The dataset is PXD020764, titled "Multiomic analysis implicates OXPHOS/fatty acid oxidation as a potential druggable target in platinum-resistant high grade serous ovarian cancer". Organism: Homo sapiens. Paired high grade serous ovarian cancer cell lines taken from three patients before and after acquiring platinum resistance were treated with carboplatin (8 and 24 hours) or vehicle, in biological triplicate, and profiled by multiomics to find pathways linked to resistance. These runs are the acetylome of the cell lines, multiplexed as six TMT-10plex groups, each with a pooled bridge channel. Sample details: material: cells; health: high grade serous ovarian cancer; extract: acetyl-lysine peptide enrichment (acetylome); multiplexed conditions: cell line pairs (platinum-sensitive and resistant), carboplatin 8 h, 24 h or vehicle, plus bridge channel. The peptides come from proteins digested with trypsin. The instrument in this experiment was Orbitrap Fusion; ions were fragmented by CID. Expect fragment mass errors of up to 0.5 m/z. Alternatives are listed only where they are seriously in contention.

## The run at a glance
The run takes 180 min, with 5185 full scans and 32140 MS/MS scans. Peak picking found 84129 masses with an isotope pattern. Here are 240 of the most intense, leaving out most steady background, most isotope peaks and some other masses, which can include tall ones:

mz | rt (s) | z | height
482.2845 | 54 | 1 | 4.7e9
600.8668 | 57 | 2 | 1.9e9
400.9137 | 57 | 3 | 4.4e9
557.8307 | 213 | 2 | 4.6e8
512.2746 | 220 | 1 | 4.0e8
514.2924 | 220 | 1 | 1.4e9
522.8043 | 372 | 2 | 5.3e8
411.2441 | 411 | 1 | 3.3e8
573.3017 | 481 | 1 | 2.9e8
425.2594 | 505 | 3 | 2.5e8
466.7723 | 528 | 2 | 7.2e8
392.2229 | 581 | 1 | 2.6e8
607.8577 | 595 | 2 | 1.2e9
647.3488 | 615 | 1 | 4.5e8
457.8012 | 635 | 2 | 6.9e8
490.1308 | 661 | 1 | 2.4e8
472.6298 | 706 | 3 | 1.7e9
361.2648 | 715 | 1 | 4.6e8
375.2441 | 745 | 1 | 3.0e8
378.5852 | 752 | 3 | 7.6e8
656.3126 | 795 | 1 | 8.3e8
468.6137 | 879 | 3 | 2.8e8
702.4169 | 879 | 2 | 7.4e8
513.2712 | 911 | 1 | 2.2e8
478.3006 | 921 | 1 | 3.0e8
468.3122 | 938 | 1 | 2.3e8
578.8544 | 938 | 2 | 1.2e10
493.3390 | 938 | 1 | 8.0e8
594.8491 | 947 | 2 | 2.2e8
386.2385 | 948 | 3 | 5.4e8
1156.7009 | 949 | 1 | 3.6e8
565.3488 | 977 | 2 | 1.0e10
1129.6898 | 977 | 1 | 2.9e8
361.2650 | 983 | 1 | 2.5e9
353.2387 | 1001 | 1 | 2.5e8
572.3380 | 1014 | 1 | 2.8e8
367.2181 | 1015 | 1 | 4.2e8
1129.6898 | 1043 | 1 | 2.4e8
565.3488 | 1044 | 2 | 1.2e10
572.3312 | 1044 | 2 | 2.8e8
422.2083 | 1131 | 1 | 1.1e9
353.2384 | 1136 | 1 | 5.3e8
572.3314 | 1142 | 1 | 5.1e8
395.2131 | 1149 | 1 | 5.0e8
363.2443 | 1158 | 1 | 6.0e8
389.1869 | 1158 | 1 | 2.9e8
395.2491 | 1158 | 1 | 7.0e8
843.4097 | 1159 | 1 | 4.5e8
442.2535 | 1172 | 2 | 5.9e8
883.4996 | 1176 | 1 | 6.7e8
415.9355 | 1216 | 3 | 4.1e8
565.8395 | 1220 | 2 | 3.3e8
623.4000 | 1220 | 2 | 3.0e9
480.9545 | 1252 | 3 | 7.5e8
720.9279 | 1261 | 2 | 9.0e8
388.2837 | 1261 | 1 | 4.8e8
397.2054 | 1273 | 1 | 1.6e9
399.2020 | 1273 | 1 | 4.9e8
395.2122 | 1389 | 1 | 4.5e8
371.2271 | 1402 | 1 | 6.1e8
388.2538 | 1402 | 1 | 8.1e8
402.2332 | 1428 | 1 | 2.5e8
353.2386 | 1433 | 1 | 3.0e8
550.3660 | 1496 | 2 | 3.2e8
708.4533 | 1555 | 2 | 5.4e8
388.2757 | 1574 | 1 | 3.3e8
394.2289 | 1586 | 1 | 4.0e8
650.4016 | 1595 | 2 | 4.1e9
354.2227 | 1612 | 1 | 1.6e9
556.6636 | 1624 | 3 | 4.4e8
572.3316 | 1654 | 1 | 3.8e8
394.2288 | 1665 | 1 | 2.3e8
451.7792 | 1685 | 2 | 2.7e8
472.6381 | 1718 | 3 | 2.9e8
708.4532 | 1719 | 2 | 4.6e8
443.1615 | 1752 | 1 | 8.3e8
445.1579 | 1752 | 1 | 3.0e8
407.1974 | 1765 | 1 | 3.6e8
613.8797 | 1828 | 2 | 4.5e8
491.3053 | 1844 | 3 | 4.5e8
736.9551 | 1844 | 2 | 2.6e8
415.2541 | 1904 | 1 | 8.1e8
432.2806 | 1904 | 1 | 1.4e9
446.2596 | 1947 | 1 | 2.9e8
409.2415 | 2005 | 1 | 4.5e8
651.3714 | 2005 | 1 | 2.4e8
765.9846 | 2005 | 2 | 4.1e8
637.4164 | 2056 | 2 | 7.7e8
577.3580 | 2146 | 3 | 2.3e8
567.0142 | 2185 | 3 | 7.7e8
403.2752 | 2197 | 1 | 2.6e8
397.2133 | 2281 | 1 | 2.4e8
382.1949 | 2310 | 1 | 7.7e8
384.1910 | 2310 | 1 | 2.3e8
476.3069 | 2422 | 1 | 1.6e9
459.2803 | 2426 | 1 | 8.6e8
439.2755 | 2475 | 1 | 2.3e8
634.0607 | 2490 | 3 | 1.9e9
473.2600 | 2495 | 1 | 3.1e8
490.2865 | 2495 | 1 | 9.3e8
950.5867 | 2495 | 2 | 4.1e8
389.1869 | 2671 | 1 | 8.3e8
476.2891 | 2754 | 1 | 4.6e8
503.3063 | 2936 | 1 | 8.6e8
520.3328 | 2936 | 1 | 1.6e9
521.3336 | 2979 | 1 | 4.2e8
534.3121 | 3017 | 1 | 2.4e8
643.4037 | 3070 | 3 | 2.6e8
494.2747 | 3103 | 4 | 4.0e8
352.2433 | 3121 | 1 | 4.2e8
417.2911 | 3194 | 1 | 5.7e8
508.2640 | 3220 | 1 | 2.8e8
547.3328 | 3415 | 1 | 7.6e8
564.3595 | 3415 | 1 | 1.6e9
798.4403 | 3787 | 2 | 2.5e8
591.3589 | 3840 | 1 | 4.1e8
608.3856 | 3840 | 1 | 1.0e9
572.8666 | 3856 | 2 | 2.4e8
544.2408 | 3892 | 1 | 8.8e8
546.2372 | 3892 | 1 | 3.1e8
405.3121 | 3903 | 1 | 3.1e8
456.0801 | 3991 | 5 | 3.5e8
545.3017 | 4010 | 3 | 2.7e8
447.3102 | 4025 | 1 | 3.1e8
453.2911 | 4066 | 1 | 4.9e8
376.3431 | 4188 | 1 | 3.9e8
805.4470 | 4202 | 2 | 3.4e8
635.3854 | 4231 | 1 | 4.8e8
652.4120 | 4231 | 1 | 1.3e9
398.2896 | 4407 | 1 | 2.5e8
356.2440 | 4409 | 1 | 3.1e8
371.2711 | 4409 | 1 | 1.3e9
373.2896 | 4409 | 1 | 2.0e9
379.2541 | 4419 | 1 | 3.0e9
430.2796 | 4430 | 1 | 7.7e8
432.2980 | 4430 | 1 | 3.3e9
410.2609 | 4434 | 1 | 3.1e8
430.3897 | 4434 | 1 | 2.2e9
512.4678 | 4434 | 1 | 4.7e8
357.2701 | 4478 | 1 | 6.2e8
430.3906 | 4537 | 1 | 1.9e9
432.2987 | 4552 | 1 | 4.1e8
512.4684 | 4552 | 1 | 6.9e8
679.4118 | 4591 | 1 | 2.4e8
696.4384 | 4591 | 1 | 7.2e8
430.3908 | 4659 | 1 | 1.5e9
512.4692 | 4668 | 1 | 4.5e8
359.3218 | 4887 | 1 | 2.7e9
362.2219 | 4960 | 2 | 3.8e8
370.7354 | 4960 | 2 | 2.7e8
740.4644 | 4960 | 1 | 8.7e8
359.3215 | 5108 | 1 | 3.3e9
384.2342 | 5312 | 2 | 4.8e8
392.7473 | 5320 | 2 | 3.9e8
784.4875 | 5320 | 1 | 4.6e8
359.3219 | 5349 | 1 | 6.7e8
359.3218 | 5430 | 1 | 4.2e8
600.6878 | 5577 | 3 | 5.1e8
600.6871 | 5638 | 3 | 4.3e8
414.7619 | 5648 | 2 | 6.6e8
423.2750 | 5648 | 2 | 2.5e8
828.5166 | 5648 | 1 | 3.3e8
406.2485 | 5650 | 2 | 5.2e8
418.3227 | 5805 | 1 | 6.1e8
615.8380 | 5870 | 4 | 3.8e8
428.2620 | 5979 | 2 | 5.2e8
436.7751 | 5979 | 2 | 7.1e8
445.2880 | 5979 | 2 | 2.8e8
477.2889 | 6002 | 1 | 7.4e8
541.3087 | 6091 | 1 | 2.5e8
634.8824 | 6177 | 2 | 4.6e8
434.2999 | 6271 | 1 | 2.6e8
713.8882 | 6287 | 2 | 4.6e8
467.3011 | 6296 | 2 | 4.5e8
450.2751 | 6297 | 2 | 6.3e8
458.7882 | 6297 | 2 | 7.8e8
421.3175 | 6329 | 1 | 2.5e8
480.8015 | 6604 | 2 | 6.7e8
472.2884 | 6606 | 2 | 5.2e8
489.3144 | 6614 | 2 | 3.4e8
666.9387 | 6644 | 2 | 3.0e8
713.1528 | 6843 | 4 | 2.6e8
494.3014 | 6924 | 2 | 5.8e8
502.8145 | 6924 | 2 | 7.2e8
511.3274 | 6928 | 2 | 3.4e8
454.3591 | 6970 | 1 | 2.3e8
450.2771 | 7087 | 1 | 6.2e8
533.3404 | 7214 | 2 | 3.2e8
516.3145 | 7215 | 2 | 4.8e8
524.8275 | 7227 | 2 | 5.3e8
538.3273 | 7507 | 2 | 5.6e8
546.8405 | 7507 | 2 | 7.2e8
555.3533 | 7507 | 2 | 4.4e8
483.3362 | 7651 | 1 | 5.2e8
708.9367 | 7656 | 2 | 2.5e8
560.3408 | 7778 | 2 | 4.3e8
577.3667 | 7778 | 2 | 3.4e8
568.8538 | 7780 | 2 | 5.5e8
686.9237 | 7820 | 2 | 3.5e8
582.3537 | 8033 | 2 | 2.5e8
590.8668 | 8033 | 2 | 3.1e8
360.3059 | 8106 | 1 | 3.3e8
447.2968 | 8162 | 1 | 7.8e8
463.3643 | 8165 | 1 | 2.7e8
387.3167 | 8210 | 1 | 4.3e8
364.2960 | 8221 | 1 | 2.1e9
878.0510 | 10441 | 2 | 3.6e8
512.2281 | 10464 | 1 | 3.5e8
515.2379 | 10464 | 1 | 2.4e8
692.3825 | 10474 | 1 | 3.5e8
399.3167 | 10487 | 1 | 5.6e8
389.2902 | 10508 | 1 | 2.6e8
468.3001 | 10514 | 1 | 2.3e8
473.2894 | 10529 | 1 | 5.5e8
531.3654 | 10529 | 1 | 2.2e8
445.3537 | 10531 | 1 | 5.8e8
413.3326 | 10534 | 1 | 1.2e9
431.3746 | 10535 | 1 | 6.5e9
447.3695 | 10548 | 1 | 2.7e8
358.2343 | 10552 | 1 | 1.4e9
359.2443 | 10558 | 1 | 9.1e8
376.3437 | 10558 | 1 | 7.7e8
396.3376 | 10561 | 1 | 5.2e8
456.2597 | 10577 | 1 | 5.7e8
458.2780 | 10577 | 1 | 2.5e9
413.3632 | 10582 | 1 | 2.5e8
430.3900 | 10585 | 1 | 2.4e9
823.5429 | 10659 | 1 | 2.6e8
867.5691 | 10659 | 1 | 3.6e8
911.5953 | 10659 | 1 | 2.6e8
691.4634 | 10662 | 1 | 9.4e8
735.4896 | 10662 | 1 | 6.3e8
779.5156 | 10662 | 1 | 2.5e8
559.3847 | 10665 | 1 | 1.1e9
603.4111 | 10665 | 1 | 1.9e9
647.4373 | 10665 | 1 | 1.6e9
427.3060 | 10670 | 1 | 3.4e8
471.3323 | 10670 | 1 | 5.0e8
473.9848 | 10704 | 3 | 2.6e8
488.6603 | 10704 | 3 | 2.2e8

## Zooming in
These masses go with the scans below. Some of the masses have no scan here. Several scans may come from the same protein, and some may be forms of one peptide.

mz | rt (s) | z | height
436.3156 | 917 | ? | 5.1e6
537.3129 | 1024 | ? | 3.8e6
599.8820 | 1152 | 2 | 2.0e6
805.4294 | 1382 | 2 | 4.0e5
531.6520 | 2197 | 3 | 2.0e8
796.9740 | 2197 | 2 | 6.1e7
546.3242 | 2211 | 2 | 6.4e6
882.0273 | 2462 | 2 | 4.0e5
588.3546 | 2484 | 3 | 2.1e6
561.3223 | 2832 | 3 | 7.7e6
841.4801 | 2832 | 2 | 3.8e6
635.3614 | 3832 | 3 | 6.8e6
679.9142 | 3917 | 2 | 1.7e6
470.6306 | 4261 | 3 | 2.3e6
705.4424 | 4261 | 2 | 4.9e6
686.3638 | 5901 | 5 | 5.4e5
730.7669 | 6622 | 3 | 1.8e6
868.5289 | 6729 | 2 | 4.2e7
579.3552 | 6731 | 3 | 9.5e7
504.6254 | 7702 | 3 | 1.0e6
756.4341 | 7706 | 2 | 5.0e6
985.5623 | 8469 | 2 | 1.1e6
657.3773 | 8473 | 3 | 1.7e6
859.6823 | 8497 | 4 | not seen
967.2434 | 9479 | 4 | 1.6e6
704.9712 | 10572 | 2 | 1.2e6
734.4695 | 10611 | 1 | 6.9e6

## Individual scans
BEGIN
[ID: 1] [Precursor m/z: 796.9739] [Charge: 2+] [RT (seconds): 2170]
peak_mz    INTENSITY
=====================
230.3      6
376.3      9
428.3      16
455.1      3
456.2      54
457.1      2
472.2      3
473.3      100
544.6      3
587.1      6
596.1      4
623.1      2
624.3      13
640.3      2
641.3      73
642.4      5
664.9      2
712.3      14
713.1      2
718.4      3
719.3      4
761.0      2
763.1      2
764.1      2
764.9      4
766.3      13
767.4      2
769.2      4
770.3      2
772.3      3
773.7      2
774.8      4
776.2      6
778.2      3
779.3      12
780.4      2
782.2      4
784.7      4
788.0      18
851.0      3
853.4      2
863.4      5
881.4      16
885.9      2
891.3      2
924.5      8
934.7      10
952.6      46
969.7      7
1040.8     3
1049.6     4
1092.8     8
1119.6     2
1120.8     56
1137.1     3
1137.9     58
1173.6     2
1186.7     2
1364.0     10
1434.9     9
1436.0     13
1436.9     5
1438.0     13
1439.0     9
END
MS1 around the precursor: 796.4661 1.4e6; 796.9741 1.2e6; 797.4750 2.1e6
Best match: [TMT6plex]-PEPAK[Acetyl]SAPAPK[TMT6plex]
Assignment confidence: confident, 99%
Protein: Histone H2B type 1-J (H2BC11, P06899) (or a close relative)
Fragment matches: y(1) = 376.3; a(2) = 428.3; b(2) = 456.2; b(2) isotope = 457.1; y(2) = 473.3; b(4) = 624.3; y(4) = 641.3; y(4) isotope = 642.4; y(5) = 712.3; y(5) isotope = 713.1; p-H2O^2+ = 788.0; b(6)-H2O = 863.4; b(6) = 881.4; a(7) = 924.5; b(7) = 952.6; y(7) = 969.7; b(8) = 1049.6; y(9)-H2O = 1119.6

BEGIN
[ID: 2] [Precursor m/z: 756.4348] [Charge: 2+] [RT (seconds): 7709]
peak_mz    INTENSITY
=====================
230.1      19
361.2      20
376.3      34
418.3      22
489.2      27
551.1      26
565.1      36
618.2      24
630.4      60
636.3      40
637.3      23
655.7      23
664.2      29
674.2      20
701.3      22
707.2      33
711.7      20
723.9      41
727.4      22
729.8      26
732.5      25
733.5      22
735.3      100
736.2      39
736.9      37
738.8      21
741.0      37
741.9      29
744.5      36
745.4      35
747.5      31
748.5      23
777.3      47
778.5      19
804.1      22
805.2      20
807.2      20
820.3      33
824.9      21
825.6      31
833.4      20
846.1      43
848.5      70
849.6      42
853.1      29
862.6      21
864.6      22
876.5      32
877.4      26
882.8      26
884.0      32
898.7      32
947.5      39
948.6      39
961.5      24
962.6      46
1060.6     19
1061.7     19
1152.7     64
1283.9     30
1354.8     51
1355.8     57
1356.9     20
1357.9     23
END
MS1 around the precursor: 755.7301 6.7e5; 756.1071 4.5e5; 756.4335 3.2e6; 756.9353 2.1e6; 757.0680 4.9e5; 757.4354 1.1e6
Best match: [TMT6plex]-MGFAVLLVNYR
Assignment confidence: confident, 99%
Protein: Acylamino-acid-releasing enzyme (APEH, P13798)
Fragment matches: b(1) = 361.2; b(2) = 418.3; y(4) = 551.1; b(3) = 565.1; b(4)-H2O = 618.2; b(4) = 636.3; y(5) = 664.2; b(5) = 735.3; b(5) isotope = 736.2; p-H2O^2+ = 747.5; y(6) = 777.3; b(6) = 848.5; b(6) isotope = 849.6; y(7) = 876.5; y(8) = 947.5; b(7) = 961.5; b(8) = 1060.6

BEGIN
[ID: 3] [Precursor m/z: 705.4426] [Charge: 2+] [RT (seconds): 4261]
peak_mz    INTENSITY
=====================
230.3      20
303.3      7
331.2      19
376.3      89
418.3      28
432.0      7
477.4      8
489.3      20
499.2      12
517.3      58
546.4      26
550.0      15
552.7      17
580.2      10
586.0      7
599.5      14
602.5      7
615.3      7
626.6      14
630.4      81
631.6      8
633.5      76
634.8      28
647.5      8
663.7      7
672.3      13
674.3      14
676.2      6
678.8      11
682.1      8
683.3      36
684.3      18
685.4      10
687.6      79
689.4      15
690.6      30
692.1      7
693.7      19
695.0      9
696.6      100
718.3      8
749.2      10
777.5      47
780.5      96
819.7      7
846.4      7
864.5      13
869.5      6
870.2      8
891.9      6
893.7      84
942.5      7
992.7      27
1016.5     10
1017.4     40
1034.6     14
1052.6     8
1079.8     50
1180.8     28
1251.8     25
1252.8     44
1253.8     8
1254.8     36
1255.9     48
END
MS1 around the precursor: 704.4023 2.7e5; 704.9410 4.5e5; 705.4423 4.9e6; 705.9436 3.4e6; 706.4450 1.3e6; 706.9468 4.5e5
Best match: [TMT6plex]-TSVLFSK[Acetyl]K[TMT6plex]
Assignment confidence: confident, 99%
Protein: Peregrin (BRPF1, P55201)
Fragment matches: a(1) = 303.3; b(1) = 331.2; y(1) = 376.3; b(2) = 418.3; a(3) = 489.3; b(3) = 517.3; y(2) = 546.4; a(4) = 602.5; y(3)-H2O = 615.3; b(4) = 630.4; b(4) isotope = 631.6; y(3) = 633.5; p-H2O^2+ = 696.6; b(5) = 777.5; y(4) = 780.5; b(6)-H2O = 846.4; b(6) = 864.5; y(5) = 893.7; y(6) = 992.7; b(7) = 1034.6; y(7) = 1079.8

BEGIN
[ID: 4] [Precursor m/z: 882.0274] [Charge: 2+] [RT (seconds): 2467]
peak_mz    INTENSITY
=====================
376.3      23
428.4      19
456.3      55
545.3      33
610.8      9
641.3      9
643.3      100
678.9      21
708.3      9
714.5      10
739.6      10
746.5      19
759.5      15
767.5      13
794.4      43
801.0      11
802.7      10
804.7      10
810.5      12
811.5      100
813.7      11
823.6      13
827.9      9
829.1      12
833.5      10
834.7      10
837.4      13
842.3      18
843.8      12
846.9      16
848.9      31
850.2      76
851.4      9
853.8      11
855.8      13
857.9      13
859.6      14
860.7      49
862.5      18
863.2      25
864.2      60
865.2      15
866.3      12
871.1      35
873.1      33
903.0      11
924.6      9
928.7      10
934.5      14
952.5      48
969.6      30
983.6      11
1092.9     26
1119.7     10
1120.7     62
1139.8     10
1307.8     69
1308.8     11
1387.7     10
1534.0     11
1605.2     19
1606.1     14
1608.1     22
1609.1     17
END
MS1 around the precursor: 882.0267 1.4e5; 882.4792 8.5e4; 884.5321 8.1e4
Relative to scan 1, the neutral mass is about 170.11 Da heavier. Shared peaks include scan 1's b(7) and y(1). Moved by the same mass: that scan's b(4) to 794.4 (b(5) here), y(2) to 643.3 (y(3) here), y(4) to 811.5 (y(5) here).
Best match: [Acetyl]-PEPAK[TMT6plex]SAPAPK[Acetyl]K[TMT6plex]
Assignment confidence: probable, 90%
Protein: Histone H2B type 1-J (H2BC11, P06899) (or a close relative)
Fragment matches: y(1) = 376.3; y(3) = 643.3; y(4) = 714.5; b(5) = 794.4; y(5) = 811.5; p-H2O^2+ = 873.1; a(7) = 924.6; b(7)-H2O = 934.5; b(7) = 952.5; y(7) = 969.6; b(9) = 1120.7; b(11) = 1387.7

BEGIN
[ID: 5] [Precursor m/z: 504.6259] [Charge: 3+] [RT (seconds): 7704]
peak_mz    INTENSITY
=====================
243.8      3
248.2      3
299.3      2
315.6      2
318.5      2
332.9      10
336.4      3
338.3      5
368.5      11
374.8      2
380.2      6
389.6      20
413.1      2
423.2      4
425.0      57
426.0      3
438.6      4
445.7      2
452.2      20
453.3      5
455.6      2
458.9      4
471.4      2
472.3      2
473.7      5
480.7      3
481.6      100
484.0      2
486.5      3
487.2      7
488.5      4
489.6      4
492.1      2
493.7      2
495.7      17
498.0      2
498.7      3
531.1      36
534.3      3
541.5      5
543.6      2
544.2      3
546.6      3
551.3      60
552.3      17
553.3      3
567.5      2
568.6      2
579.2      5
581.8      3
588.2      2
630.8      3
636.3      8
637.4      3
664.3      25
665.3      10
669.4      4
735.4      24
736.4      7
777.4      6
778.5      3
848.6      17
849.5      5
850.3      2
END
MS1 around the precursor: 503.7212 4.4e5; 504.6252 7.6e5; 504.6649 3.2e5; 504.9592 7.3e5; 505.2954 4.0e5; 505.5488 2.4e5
Same neutral mass as scan 2, at another charge and at about the same time. Recurring here: that scan's b(4), b(5), b(6), y(4), y(5) and y(6).
Best match: [TMT6plex]-MGFAVLLVNYR
Assignment confidence: confident, 99%
Protein: Acylamino-acid-releasing enzyme (APEH, P13798)
Fragment matches: y(5)^2+ = 332.9; y(2) = 338.3; b(5)^2+ = 368.5; y(6)^2+ = 389.6; b(6)^2+ = 425.0; y(3) = 452.2; y(3) isotope = 453.3; b(7)^2+ = 481.6; b(8)^2+ = 531.1; y(4) = 551.3; y(4) isotope = 552.3; b(4) = 636.3; b(4) isotope = 637.4; y(5) = 664.3; y(5) isotope = 665.3; b(5) = 735.4; b(5) isotope = 736.4; y(6) = 777.4; y(6) isotope = 778.5; b(6) = 848.6; b(6) isotope = 849.5

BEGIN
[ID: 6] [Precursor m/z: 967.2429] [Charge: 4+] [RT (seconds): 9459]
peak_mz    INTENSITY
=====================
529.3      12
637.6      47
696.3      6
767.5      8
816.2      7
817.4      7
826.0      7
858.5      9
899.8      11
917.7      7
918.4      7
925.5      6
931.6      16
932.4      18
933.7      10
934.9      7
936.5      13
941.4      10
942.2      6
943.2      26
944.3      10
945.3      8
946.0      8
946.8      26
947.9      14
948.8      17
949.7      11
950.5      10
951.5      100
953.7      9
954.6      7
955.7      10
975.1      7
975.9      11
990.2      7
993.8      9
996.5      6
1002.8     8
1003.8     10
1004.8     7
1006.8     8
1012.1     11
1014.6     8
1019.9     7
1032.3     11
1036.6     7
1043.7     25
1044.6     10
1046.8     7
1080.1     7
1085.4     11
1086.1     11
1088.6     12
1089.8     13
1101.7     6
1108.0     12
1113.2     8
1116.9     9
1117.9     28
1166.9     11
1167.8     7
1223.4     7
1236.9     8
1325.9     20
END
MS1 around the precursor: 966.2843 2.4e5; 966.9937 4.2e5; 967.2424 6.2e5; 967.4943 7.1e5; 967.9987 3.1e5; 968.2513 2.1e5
Best match: [TMT6plex]-ISLDNLSEDGAQLLYK[Acetyl]TNMNTGFLDPSLDPLLS
Assignment confidence: possible, 55%
Alternative assignments: anything else (possible, 45%)
Protein: Histone-lysine N-methyltransferase 2C (KMT2C, Q8NEZ4), if the peptide is right
Fragment matches: b(10)^2+ = 637.6; b(8) = 1101.7; y(24)^2+ or b(22)^2+ = 1325.9

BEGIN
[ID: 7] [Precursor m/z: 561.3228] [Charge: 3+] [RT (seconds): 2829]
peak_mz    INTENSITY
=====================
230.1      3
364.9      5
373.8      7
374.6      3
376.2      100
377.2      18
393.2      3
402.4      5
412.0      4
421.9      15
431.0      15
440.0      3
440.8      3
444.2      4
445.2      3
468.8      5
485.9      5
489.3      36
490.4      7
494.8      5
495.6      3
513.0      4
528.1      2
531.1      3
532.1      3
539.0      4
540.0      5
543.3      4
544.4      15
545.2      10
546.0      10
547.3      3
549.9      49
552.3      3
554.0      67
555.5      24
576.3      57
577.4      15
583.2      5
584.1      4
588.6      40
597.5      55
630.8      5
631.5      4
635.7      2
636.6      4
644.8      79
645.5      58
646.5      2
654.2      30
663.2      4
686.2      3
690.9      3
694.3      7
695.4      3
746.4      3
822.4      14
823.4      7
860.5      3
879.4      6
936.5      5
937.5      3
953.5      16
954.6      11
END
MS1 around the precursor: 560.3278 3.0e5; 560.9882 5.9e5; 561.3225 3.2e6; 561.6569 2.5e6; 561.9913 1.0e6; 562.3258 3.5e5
Best match: [TMT6plex]-DVSYQGGK[Acetyl]SIK[TMT6plex]
Assignment confidence: confident, 99%
Protein: Histone-lysine N-methyltransferase 2C (KMT2C, Q8NEZ4)
Fragment matches: y(1) = 376.2; y(1) isotope = 377.2; y(5)^2+ = 402.4; y(6)-H2O^2+ = 421.9; y(6)^2+ = 431.0; b(2) = 444.2; b(7)^2+ = 468.8; y(2) = 489.3; y(2) isotope = 490.4; y(7)^2+ = 494.8; b(8)^2+ = 554.0; p-H2O^3+ = 555.5; y(3) = 576.3; y(3) isotope = 577.4; b(9)^2+ = 597.5; b(10)-H2O^2+ = 644.8; b(10)^2+ = 654.2; b(4) = 694.3; b(4) isotope = 695.4; y(4) = 746.4; b(5) = 822.4; b(5) isotope = 823.4; y(6) = 860.5; b(6) = 879.4; b(7) = 936.5; b(7) isotope = 937.5

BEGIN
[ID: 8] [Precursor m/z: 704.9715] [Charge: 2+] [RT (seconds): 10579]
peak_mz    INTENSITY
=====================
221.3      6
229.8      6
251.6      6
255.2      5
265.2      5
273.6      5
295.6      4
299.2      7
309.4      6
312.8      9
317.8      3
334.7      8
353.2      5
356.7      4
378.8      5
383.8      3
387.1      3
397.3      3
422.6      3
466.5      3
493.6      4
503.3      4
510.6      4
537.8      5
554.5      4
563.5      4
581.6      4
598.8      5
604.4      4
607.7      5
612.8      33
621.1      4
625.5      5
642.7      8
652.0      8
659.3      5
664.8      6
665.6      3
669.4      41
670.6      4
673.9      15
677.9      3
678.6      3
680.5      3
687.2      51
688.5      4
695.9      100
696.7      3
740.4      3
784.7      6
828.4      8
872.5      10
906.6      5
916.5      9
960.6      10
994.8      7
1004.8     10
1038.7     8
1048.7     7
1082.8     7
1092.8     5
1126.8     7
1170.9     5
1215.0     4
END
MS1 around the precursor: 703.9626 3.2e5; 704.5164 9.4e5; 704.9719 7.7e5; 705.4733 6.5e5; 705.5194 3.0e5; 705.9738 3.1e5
Best match: none found

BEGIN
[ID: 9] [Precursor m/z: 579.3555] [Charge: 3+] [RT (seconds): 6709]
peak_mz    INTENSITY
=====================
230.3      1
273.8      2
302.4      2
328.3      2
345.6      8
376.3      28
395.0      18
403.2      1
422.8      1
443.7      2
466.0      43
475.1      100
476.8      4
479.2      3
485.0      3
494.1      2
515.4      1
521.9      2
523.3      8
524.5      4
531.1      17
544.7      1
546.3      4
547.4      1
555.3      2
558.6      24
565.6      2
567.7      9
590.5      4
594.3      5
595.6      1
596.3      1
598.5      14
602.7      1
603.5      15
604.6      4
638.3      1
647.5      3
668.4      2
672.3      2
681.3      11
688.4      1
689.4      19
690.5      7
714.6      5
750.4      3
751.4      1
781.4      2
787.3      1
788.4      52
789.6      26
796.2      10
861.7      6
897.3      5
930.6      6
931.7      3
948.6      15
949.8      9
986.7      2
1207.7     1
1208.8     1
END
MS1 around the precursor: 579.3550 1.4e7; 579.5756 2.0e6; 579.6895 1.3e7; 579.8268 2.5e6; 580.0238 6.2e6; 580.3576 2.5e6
Best match: [TMT6plex]-FVNVVPTFGK[Acetyl]K[TMT6plex]
Assignment confidence: confident, 99%
Protein: Ubiquitin-like FUBI-ribosomal protein eS30 fusion protein (FAU, P62861)
Fragment matches: y(3)^2+ = 302.4; y(1) = 376.3; b(5)^2+ = 395.0; y(6)-H2O^2+ = 466.0; y(6)^2+ = 475.1; b(7)-H2O^2+ = 485.0; b(7)^2+ = 494.1; y(2) = 546.3; y(2) isotope = 547.4; b(8)-H2O^2+ = 558.6; b(8)^2+ = 567.7; b(3) = 590.5; y(3) = 603.5; y(3) isotope = 604.6; b(10)^2+ = 681.3; b(4) = 689.4; b(4) isotope = 690.5; y(4) = 750.4; y(4) isotope = 751.4; b(5) = 788.4; b(5) isotope = 789.6; y(6)-H2O = 930.6; y(6)-H2O isotope = 931.7; y(6) = 948.6; y(6) isotope = 949.8; b(7) = 986.7

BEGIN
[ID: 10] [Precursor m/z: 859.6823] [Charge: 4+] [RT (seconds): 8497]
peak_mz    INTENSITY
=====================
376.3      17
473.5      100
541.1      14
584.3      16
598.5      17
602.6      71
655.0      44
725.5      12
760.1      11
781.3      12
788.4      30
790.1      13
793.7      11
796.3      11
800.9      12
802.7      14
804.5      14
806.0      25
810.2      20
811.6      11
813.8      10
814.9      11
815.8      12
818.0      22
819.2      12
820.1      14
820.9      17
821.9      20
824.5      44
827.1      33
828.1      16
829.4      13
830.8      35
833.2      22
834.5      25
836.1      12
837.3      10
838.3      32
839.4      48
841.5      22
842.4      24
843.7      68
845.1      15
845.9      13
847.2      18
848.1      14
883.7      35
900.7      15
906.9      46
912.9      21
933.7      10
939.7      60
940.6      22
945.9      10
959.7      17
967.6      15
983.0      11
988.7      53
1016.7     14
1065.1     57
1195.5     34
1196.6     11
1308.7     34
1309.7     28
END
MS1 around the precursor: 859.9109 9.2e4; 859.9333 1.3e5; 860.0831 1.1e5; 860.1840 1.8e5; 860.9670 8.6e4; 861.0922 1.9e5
Best match: [TMT6plex]-SMFNEELDLPIDDK[Acetyl]LDNQC[Carbamidomethyl]VSVEPK[TMT6plex]
Assignment confidence: probable, 90%
Protein: Histone-lysine N-methyltransferase 2C (KMT2C, Q8NEZ4)
Fragment matches: y(1) = 376.3; y(2) = 473.5; y(3)-H2O = 584.3; y(3) = 602.6; y(5) = 788.4; b(5) = 838.3; y(14)^2+ = 959.7; b(6) = 967.6; b(15)^2+ = 1016.7; b(8) = 1195.5; b(8) isotope = 1196.6; b(9) = 1308.7; b(9) isotope = 1309.7

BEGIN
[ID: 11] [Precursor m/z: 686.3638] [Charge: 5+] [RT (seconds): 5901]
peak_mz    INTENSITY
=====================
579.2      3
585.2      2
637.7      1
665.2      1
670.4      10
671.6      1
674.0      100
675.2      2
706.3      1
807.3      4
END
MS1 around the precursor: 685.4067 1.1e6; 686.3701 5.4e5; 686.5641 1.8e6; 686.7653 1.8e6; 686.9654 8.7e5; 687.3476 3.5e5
Best match: none found

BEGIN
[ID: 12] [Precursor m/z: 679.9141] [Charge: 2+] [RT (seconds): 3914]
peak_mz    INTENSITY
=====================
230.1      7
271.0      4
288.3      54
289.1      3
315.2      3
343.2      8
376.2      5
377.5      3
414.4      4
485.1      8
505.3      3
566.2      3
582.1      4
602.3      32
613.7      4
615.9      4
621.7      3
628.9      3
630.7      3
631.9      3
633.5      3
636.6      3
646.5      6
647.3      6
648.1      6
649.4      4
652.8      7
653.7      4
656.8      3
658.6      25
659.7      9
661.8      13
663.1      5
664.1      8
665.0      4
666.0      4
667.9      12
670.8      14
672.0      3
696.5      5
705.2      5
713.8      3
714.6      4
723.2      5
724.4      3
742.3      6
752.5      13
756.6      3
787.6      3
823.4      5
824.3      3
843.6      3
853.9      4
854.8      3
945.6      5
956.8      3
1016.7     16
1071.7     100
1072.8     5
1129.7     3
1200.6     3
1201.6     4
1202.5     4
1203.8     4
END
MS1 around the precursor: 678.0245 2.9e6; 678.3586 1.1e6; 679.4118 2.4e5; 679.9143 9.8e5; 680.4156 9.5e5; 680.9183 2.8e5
Best match: [TMT6plex]-IAASK[Acetyl]TIDIR
Assignment confidence: confident, 99%
Protein: Origin recognition complex subunit 1 (ORC1, Q13415)
Fragment matches: y(2) = 288.3; a(1) = 315.2; b(1) = 343.2; b(2) = 414.4; p-H2O^2+ = 670.8; y(6) = 787.6; b(6) = 843.6; y(8) = 945.6; b(7) = 956.8; y(9) = 1016.7; b(8) = 1071.7; b(8) isotope = 1072.8

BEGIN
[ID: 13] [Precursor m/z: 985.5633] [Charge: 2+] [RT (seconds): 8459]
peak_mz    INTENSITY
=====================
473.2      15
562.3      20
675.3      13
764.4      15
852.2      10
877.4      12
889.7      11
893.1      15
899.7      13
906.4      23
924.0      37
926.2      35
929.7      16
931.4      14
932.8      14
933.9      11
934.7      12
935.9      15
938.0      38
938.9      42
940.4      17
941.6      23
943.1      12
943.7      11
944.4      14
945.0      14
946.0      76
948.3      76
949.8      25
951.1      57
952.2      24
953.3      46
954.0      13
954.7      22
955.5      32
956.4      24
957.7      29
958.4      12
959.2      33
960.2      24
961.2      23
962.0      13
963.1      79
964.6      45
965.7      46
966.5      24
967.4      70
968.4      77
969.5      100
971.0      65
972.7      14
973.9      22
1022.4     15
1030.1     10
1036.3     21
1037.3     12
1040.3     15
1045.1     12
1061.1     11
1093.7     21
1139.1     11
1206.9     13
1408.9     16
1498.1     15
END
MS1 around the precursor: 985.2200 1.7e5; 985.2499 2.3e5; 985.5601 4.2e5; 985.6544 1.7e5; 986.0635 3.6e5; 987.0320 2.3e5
Best match: [TMT6plex]-QDYQLGFTLIWK[TMT6plex]
Assignment confidence: probable, 90%
Protein: Aminoacyl tRNA synthase complex-interacting multifunctional protein 2 (AIMP2, Q13155)
Fragment matches: b(2) = 473.2; y(2) = 562.3; y(3) = 675.3; b(4) = 764.4; b(5) = 877.4; y(5) = 889.7; b(6) = 934.7; y(7) = 1093.7; y(8) = 1206.9; b(10) = 1408.9; y(10) = 1498.1

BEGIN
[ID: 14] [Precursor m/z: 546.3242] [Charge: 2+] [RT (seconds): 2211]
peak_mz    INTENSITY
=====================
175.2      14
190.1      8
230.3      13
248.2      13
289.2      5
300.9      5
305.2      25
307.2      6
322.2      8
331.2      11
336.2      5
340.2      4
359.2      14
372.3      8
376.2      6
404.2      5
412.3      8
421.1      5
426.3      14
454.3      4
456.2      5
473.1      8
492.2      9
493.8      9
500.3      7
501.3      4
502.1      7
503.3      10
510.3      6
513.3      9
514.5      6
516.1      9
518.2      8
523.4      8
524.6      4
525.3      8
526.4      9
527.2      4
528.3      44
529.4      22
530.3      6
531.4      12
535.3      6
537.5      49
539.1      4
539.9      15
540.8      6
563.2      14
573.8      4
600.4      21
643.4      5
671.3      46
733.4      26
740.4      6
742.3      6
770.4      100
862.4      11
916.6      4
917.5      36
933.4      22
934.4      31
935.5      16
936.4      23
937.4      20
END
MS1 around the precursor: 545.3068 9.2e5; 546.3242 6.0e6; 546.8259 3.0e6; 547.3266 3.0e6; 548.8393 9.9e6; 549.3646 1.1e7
Best match: [TMT6plex]-EK[Acetyl]AAVFR
Assignment confidence: confident, 99%
Protein: Aminoacyl tRNA synthase complex-interacting multifunctional protein 2 (AIMP2, Q13155)
Fragment matches: y(1) = 175.2; y(2)-NH3 = 305.2; y(2) = 322.2; a(1) = 331.2; b(1) = 359.2; y(3)-NH3 = 404.2; y(3) = 421.1; y(4) = 492.2; p-H2O^2+ = 537.5; y(5) = 563.2; b(3) = 600.4; a(4) = 643.4; b(4) = 671.3; y(6) = 733.4; b(5) = 770.4; b(6) = 917.5

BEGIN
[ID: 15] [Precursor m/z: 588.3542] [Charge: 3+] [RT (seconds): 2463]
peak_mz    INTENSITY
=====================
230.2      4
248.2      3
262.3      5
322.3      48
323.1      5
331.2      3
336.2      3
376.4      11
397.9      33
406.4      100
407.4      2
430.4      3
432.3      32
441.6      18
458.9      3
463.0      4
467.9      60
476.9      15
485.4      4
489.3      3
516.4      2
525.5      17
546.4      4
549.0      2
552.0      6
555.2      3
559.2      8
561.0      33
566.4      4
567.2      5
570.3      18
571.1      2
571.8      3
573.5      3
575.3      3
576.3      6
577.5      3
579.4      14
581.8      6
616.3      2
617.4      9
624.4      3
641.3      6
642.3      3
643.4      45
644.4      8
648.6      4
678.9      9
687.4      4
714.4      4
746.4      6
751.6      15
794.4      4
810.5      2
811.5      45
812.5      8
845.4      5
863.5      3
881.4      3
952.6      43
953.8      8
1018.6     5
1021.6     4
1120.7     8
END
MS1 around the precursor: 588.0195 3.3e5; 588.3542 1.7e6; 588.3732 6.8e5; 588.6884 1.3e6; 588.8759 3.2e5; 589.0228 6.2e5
Same neutral mass as scan 4, at another charge and at about the same time. The peaks in common include scan 4's b(5), b(7), b(9), y(1), y(3), y(4) and y(5).
Best match: [Acetyl]-PEPAK[TMT6plex]SAPAPK[Acetyl]K[TMT6plex]
Assignment confidence: confident, 99%
Protein: Histone H2B type 1-J (H2BC11, P06899) (or a close relative)
Fragment matches: y(3)^2+ = 322.3; y(1) = 376.4; b(5)^2+ = 397.9; y(5)^2+ = 406.4; b(6)-H2O^2+ = 432.3; b(6)^2+ or y(6)^2+ = 441.6; b(7)-H2O^2+ = 467.9; y(7)^2+ = 485.4; b(8)^2+ = 525.5; y(2) = 546.4; b(9)^2+ = 561.0; y(3) = 643.4; y(3) isotope = 644.4; y(4) = 714.4; b(5) = 794.4; y(5) = 811.5; b(6)-H2O = 863.5; b(6) = 881.4; b(7) = 952.6; b(7) isotope = 953.8; b(9) = 1120.7

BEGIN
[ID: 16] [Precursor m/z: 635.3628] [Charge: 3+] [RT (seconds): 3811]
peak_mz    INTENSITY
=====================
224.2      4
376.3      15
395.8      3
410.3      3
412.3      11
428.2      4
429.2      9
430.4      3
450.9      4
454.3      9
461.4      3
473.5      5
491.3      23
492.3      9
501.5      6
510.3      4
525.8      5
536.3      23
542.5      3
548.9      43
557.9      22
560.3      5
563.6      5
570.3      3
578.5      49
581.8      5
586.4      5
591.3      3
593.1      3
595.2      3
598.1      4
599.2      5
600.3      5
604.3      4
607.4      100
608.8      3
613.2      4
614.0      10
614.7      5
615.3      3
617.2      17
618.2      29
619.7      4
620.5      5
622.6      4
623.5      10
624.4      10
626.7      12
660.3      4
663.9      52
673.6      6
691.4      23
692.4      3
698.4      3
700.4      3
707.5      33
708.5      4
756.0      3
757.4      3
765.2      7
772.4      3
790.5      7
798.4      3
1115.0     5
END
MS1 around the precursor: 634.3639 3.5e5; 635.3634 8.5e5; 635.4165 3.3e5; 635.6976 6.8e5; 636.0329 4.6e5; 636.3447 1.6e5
Best match: [TMT6plex]-EQENK[Acetyl]TLVLSDK[TMT6plex]
Assignment confidence: confident, 99%
Protein: Histone-lysine N-methyltransferase 2C (KMT2C, Q8NEZ4)
Fragment matches: y(1) = 376.3; y(5)^2+ = 395.8; y(2) = 491.3; y(2) isotope = 492.3; b(6)^2+ = 501.5; b(7)-H2O^2+ = 548.9; b(7)^2+ = 557.9; y(3)-H2O = 560.3; y(3) = 578.5; b(8)^2+ = 607.4; b(9)^2+ = 663.9; y(4) = 691.4; y(4) isotope = 692.4; b(10)^2+ = 707.5; y(5) = 790.5

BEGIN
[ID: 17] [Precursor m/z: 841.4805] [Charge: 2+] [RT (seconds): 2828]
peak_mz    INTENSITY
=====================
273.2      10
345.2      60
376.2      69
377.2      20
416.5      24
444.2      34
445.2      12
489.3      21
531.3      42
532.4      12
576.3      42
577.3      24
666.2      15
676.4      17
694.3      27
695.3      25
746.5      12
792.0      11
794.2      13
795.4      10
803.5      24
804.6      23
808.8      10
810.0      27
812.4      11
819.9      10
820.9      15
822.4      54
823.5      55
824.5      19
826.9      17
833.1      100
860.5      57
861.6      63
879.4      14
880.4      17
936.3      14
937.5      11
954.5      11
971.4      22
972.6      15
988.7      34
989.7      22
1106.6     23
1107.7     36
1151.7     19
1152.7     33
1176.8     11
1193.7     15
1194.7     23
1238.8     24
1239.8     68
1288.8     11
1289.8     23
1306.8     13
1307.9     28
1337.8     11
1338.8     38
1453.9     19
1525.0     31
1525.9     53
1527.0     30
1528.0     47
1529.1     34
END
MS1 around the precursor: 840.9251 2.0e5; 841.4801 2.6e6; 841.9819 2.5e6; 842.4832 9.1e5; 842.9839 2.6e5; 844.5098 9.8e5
Same neutral mass as scan 7, at another charge and at about the same time. Recurring here: that scan's b(5), b(6), b(7), y(1), y(2), y(3), y(4) and y(6).
Best match: [TMT6plex]-DVSYQGGK[Acetyl]SIK[TMT6plex]
Assignment confidence: confident, 99%
Protein: Histone-lysine N-methyltransferase 2C (KMT2C, Q8NEZ4)
Fragment matches: b(1) = 345.2; y(1) = 376.2; y(1) isotope = 377.2; b(2) = 444.2; b(2) isotope = 445.2; y(2) = 489.3; b(3) = 531.3; b(3) isotope = 532.4; y(3) = 576.3; b(4)-H2O = 676.4; b(4) = 694.3; y(4) = 746.5; y(5) = 803.5; b(5) = 822.4; y(6) = 860.5; b(6) = 879.4; b(7) = 936.3; y(7) = 988.7; y(7) isotope = 989.7; b(8) = 1106.6; y(8) = 1151.7; b(9) = 1193.7; y(9) = 1238.8; b(10) = 1306.8; y(10) = 1337.8

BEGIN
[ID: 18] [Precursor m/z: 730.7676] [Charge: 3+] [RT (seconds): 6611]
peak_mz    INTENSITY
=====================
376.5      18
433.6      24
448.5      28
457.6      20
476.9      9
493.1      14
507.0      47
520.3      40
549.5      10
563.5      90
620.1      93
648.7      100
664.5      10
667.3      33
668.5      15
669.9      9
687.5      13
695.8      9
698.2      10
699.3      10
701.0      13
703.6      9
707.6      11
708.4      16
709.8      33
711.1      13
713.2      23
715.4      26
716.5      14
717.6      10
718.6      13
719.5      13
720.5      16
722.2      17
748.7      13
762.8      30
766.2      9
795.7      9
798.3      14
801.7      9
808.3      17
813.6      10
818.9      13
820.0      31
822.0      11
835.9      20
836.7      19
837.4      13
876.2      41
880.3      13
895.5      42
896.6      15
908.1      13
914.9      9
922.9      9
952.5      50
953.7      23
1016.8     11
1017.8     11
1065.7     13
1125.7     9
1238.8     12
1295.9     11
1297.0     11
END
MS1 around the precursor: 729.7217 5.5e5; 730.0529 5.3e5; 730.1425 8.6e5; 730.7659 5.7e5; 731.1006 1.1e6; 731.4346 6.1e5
Best match: [TMT6plex]-TRGQIQVILGPMFSGK[TMT6plex]
Assignment confidence: confident, 99%
Protein: Thymidine kinase, cytosolic (TK1, P04183)
Fragment matches: b(6)^2+ = 457.6; y(7)^2+ = 476.9; b(7)^2+ = 507.0; y(3) = 520.3; b(8)^2+ = 563.5; b(9)^2+ = 620.1; b(10)^2+ = 648.7; y(4) = 667.3; y(4) isotope = 668.5; y(11)^2+ = 703.6; b(12)^2+ = 762.8; y(5) = 798.3; b(13)^2+ = 835.9; y(6) = 895.5; y(6) isotope = 896.6; b(15)^2+ = 908.1; y(7) = 952.5; y(7) isotope = 953.7; y(8) = 1065.7; b(8) = 1125.7; b(9) = 1238.8; b(10) = 1295.9; b(10) isotope = 1297.0

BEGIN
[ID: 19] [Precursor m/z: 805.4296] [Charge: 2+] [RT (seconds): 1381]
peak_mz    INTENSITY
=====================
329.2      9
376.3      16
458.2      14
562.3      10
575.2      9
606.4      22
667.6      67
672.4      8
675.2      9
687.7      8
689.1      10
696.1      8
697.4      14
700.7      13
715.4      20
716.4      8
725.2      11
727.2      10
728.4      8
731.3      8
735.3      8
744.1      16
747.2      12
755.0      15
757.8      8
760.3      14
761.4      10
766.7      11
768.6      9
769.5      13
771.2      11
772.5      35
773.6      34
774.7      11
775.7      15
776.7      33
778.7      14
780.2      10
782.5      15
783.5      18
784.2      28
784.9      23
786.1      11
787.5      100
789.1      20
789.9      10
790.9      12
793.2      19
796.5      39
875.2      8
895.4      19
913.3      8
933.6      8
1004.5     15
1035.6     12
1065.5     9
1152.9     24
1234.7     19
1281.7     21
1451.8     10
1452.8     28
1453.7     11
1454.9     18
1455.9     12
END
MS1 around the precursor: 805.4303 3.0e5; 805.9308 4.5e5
Best match: [TMT6plex]-VESK[Acetyl]C[Carbamidomethyl]ETEK[TMT6plex]
Assignment confidence: confident, 99%
Protein: Histone-lysine N-methyltransferase 2C (KMT2C, Q8NEZ4)
Fragment matches: b(1) = 329.2; y(1) = 376.3; b(2) = 458.2; y(3) = 606.4; b(4)-H2O = 697.4; b(4) = 715.4; b(4) isotope = 716.4; y(4) = 735.3; p-H2O^2+ = 796.5; y(5) = 895.4; b(6) = 1004.5; y(6) = 1065.5; b(8) = 1234.7; y(8) = 1281.7

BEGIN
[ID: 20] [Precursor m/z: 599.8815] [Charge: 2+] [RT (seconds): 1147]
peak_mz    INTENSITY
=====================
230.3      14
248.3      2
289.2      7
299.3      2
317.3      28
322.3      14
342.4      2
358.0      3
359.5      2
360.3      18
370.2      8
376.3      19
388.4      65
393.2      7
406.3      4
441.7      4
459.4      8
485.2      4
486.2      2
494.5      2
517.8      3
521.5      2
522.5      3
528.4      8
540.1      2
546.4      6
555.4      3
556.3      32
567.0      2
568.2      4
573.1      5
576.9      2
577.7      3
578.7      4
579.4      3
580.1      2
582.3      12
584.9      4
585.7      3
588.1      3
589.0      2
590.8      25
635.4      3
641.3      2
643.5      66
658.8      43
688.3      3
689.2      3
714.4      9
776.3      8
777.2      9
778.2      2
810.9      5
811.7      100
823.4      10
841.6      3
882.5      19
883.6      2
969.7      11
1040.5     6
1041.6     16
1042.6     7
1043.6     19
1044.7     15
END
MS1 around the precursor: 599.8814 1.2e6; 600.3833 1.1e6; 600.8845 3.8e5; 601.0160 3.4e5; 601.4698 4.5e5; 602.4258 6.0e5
Against scan 4, the neutral mass is about 564.29 Da lighter. Shared peaks include scan 4's y(1), y(3), y(4) and y(5). Moved by the same mass: that scan's b(7) to 388.4 (b(2) here), b(9) to 556.3 (b(4) here), b(11) to 823.4 (b(6) here).
Best match: [TMT6plex]-SAPAPK[Acetyl]K[TMT6plex]
Assignment confidence: confident, 99%
Protein: Histone H2B type 1-J (H2BC11, P06899) (or a close relative)
Fragment matches: a(1) = 289.2; b(1) = 317.3; a(2) = 360.3; b(2)-H2O = 370.2; y(1) = 376.3; b(2) = 388.4; y(5)^2+ = 406.3; b(3) = 485.2; y(2) = 546.4; b(4) = 556.3; p-H2O^2+ = 590.8; b(5)-H2O = 635.4; y(3) = 643.5; y(4) = 714.4; y(5) = 811.7; b(6) = 823.4; y(6) = 882.5; y(6) isotope = 883.6

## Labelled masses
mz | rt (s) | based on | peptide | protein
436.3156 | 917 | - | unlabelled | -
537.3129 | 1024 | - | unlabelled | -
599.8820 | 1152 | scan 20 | [TMT6plex]-SAPAPK[Acetyl]K[TMT6plex] | H2BC11 (or a close relative)
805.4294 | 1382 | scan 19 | [TMT6plex]-VESK[Acetyl]C[Carbamidomethyl]ETEK[TMT6plex] | KMT2C
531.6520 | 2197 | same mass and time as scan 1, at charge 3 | [TMT6plex]-PEPAK[Acetyl]SAPAPK[TMT6plex] | H2BC11 (or a close relative)
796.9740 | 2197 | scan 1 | [TMT6plex]-PEPAK[Acetyl]SAPAPK[TMT6plex] | H2BC11 (or a close relative)
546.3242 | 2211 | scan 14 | [TMT6plex]-EK[Acetyl]AAVFR | AIMP2
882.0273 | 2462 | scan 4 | [Acetyl]-PEPAK[TMT6plex]SAPAPK[Acetyl]K[TMT6plex] | H2BC11 (or a close relative)
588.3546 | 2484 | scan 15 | [Acetyl]-PEPAK[TMT6plex]SAPAPK[Acetyl]K[TMT6plex] | H2BC11 (or a close relative)
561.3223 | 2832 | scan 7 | [TMT6plex]-DVSYQGGK[Acetyl]SIK[TMT6plex] | KMT2C
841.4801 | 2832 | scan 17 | [TMT6plex]-DVSYQGGK[Acetyl]SIK[TMT6plex] | KMT2C
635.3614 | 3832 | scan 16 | [TMT6plex]-EQENK[Acetyl]TLVLSDK[TMT6plex] | KMT2C
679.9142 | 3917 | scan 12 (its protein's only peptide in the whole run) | [TMT6plex]-IAASK[Acetyl]TIDIR | ORC1 (rests on one peptide)
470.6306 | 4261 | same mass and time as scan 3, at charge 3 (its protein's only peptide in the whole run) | [TMT6plex]-TSVLFSK[Acetyl]K[TMT6plex] | BRPF1 (rests on one peptide)
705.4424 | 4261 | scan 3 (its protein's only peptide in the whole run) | [TMT6plex]-TSVLFSK[Acetyl]K[TMT6plex] | BRPF1 (rests on one peptide)
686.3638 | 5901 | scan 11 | unlabelled | -
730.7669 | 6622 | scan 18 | [TMT6plex]-TRGQIQVILGPMFSGK[TMT6plex] | TK1
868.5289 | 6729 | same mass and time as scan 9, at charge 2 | [TMT6plex]-FVNVVPTFGK[Acetyl]K[TMT6plex] | FAU
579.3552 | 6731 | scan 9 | [TMT6plex]-FVNVVPTFGK[Acetyl]K[TMT6plex] | FAU
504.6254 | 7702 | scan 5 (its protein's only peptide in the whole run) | [TMT6plex]-MGFAVLLVNYR | APEH (rests on one peptide)
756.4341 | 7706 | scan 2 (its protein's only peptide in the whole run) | [TMT6plex]-MGFAVLLVNYR | APEH (rests on one peptide)
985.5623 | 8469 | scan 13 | [TMT6plex]-QDYQLGFTLIWK[TMT6plex] | AIMP2
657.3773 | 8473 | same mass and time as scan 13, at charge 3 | [TMT6plex]-QDYQLGFTLIWK[TMT6plex] | AIMP2
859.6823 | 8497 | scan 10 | [TMT6plex]-SMFNEELDLPIDDK[Acetyl]LDNQC[Carbamidomethyl]VSVEPK[TMT6plex] | KMT2C
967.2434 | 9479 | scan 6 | [TMT6plex]-ISLDNLSEDGAQLLYK[Acetyl]TNMNTGFLDPSLDPLLS (uncertain) | KMT2C, if the peptide is right
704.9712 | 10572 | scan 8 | unlabelled | -
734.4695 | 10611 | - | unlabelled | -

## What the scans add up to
- Scans 1, 4, 15 and 20: 3 peptides of Histone H2B type 1-J (H2BC11, P06899). These scans cover residues 2-13 of its 126 residues. Each could also come from a close relative.
- Scans 7, 10, 16, 17 and 19: 4 peptides of Histone-lysine N-methyltransferase 2C (KMT2C, Q8NEZ4). These scans cover residues 751-761, 2771-2795, 2798-2809 and 2833-2841 of its 4911 residues. Scan 6 may belong here too.
- Scans 13 and 14: 2 peptides of Aminoacyl tRNA synthase complex-interacting multifunctional protein 2 (AIMP2, Q13155). These scans cover residues 179-190 and 251-257 of its 320 residues.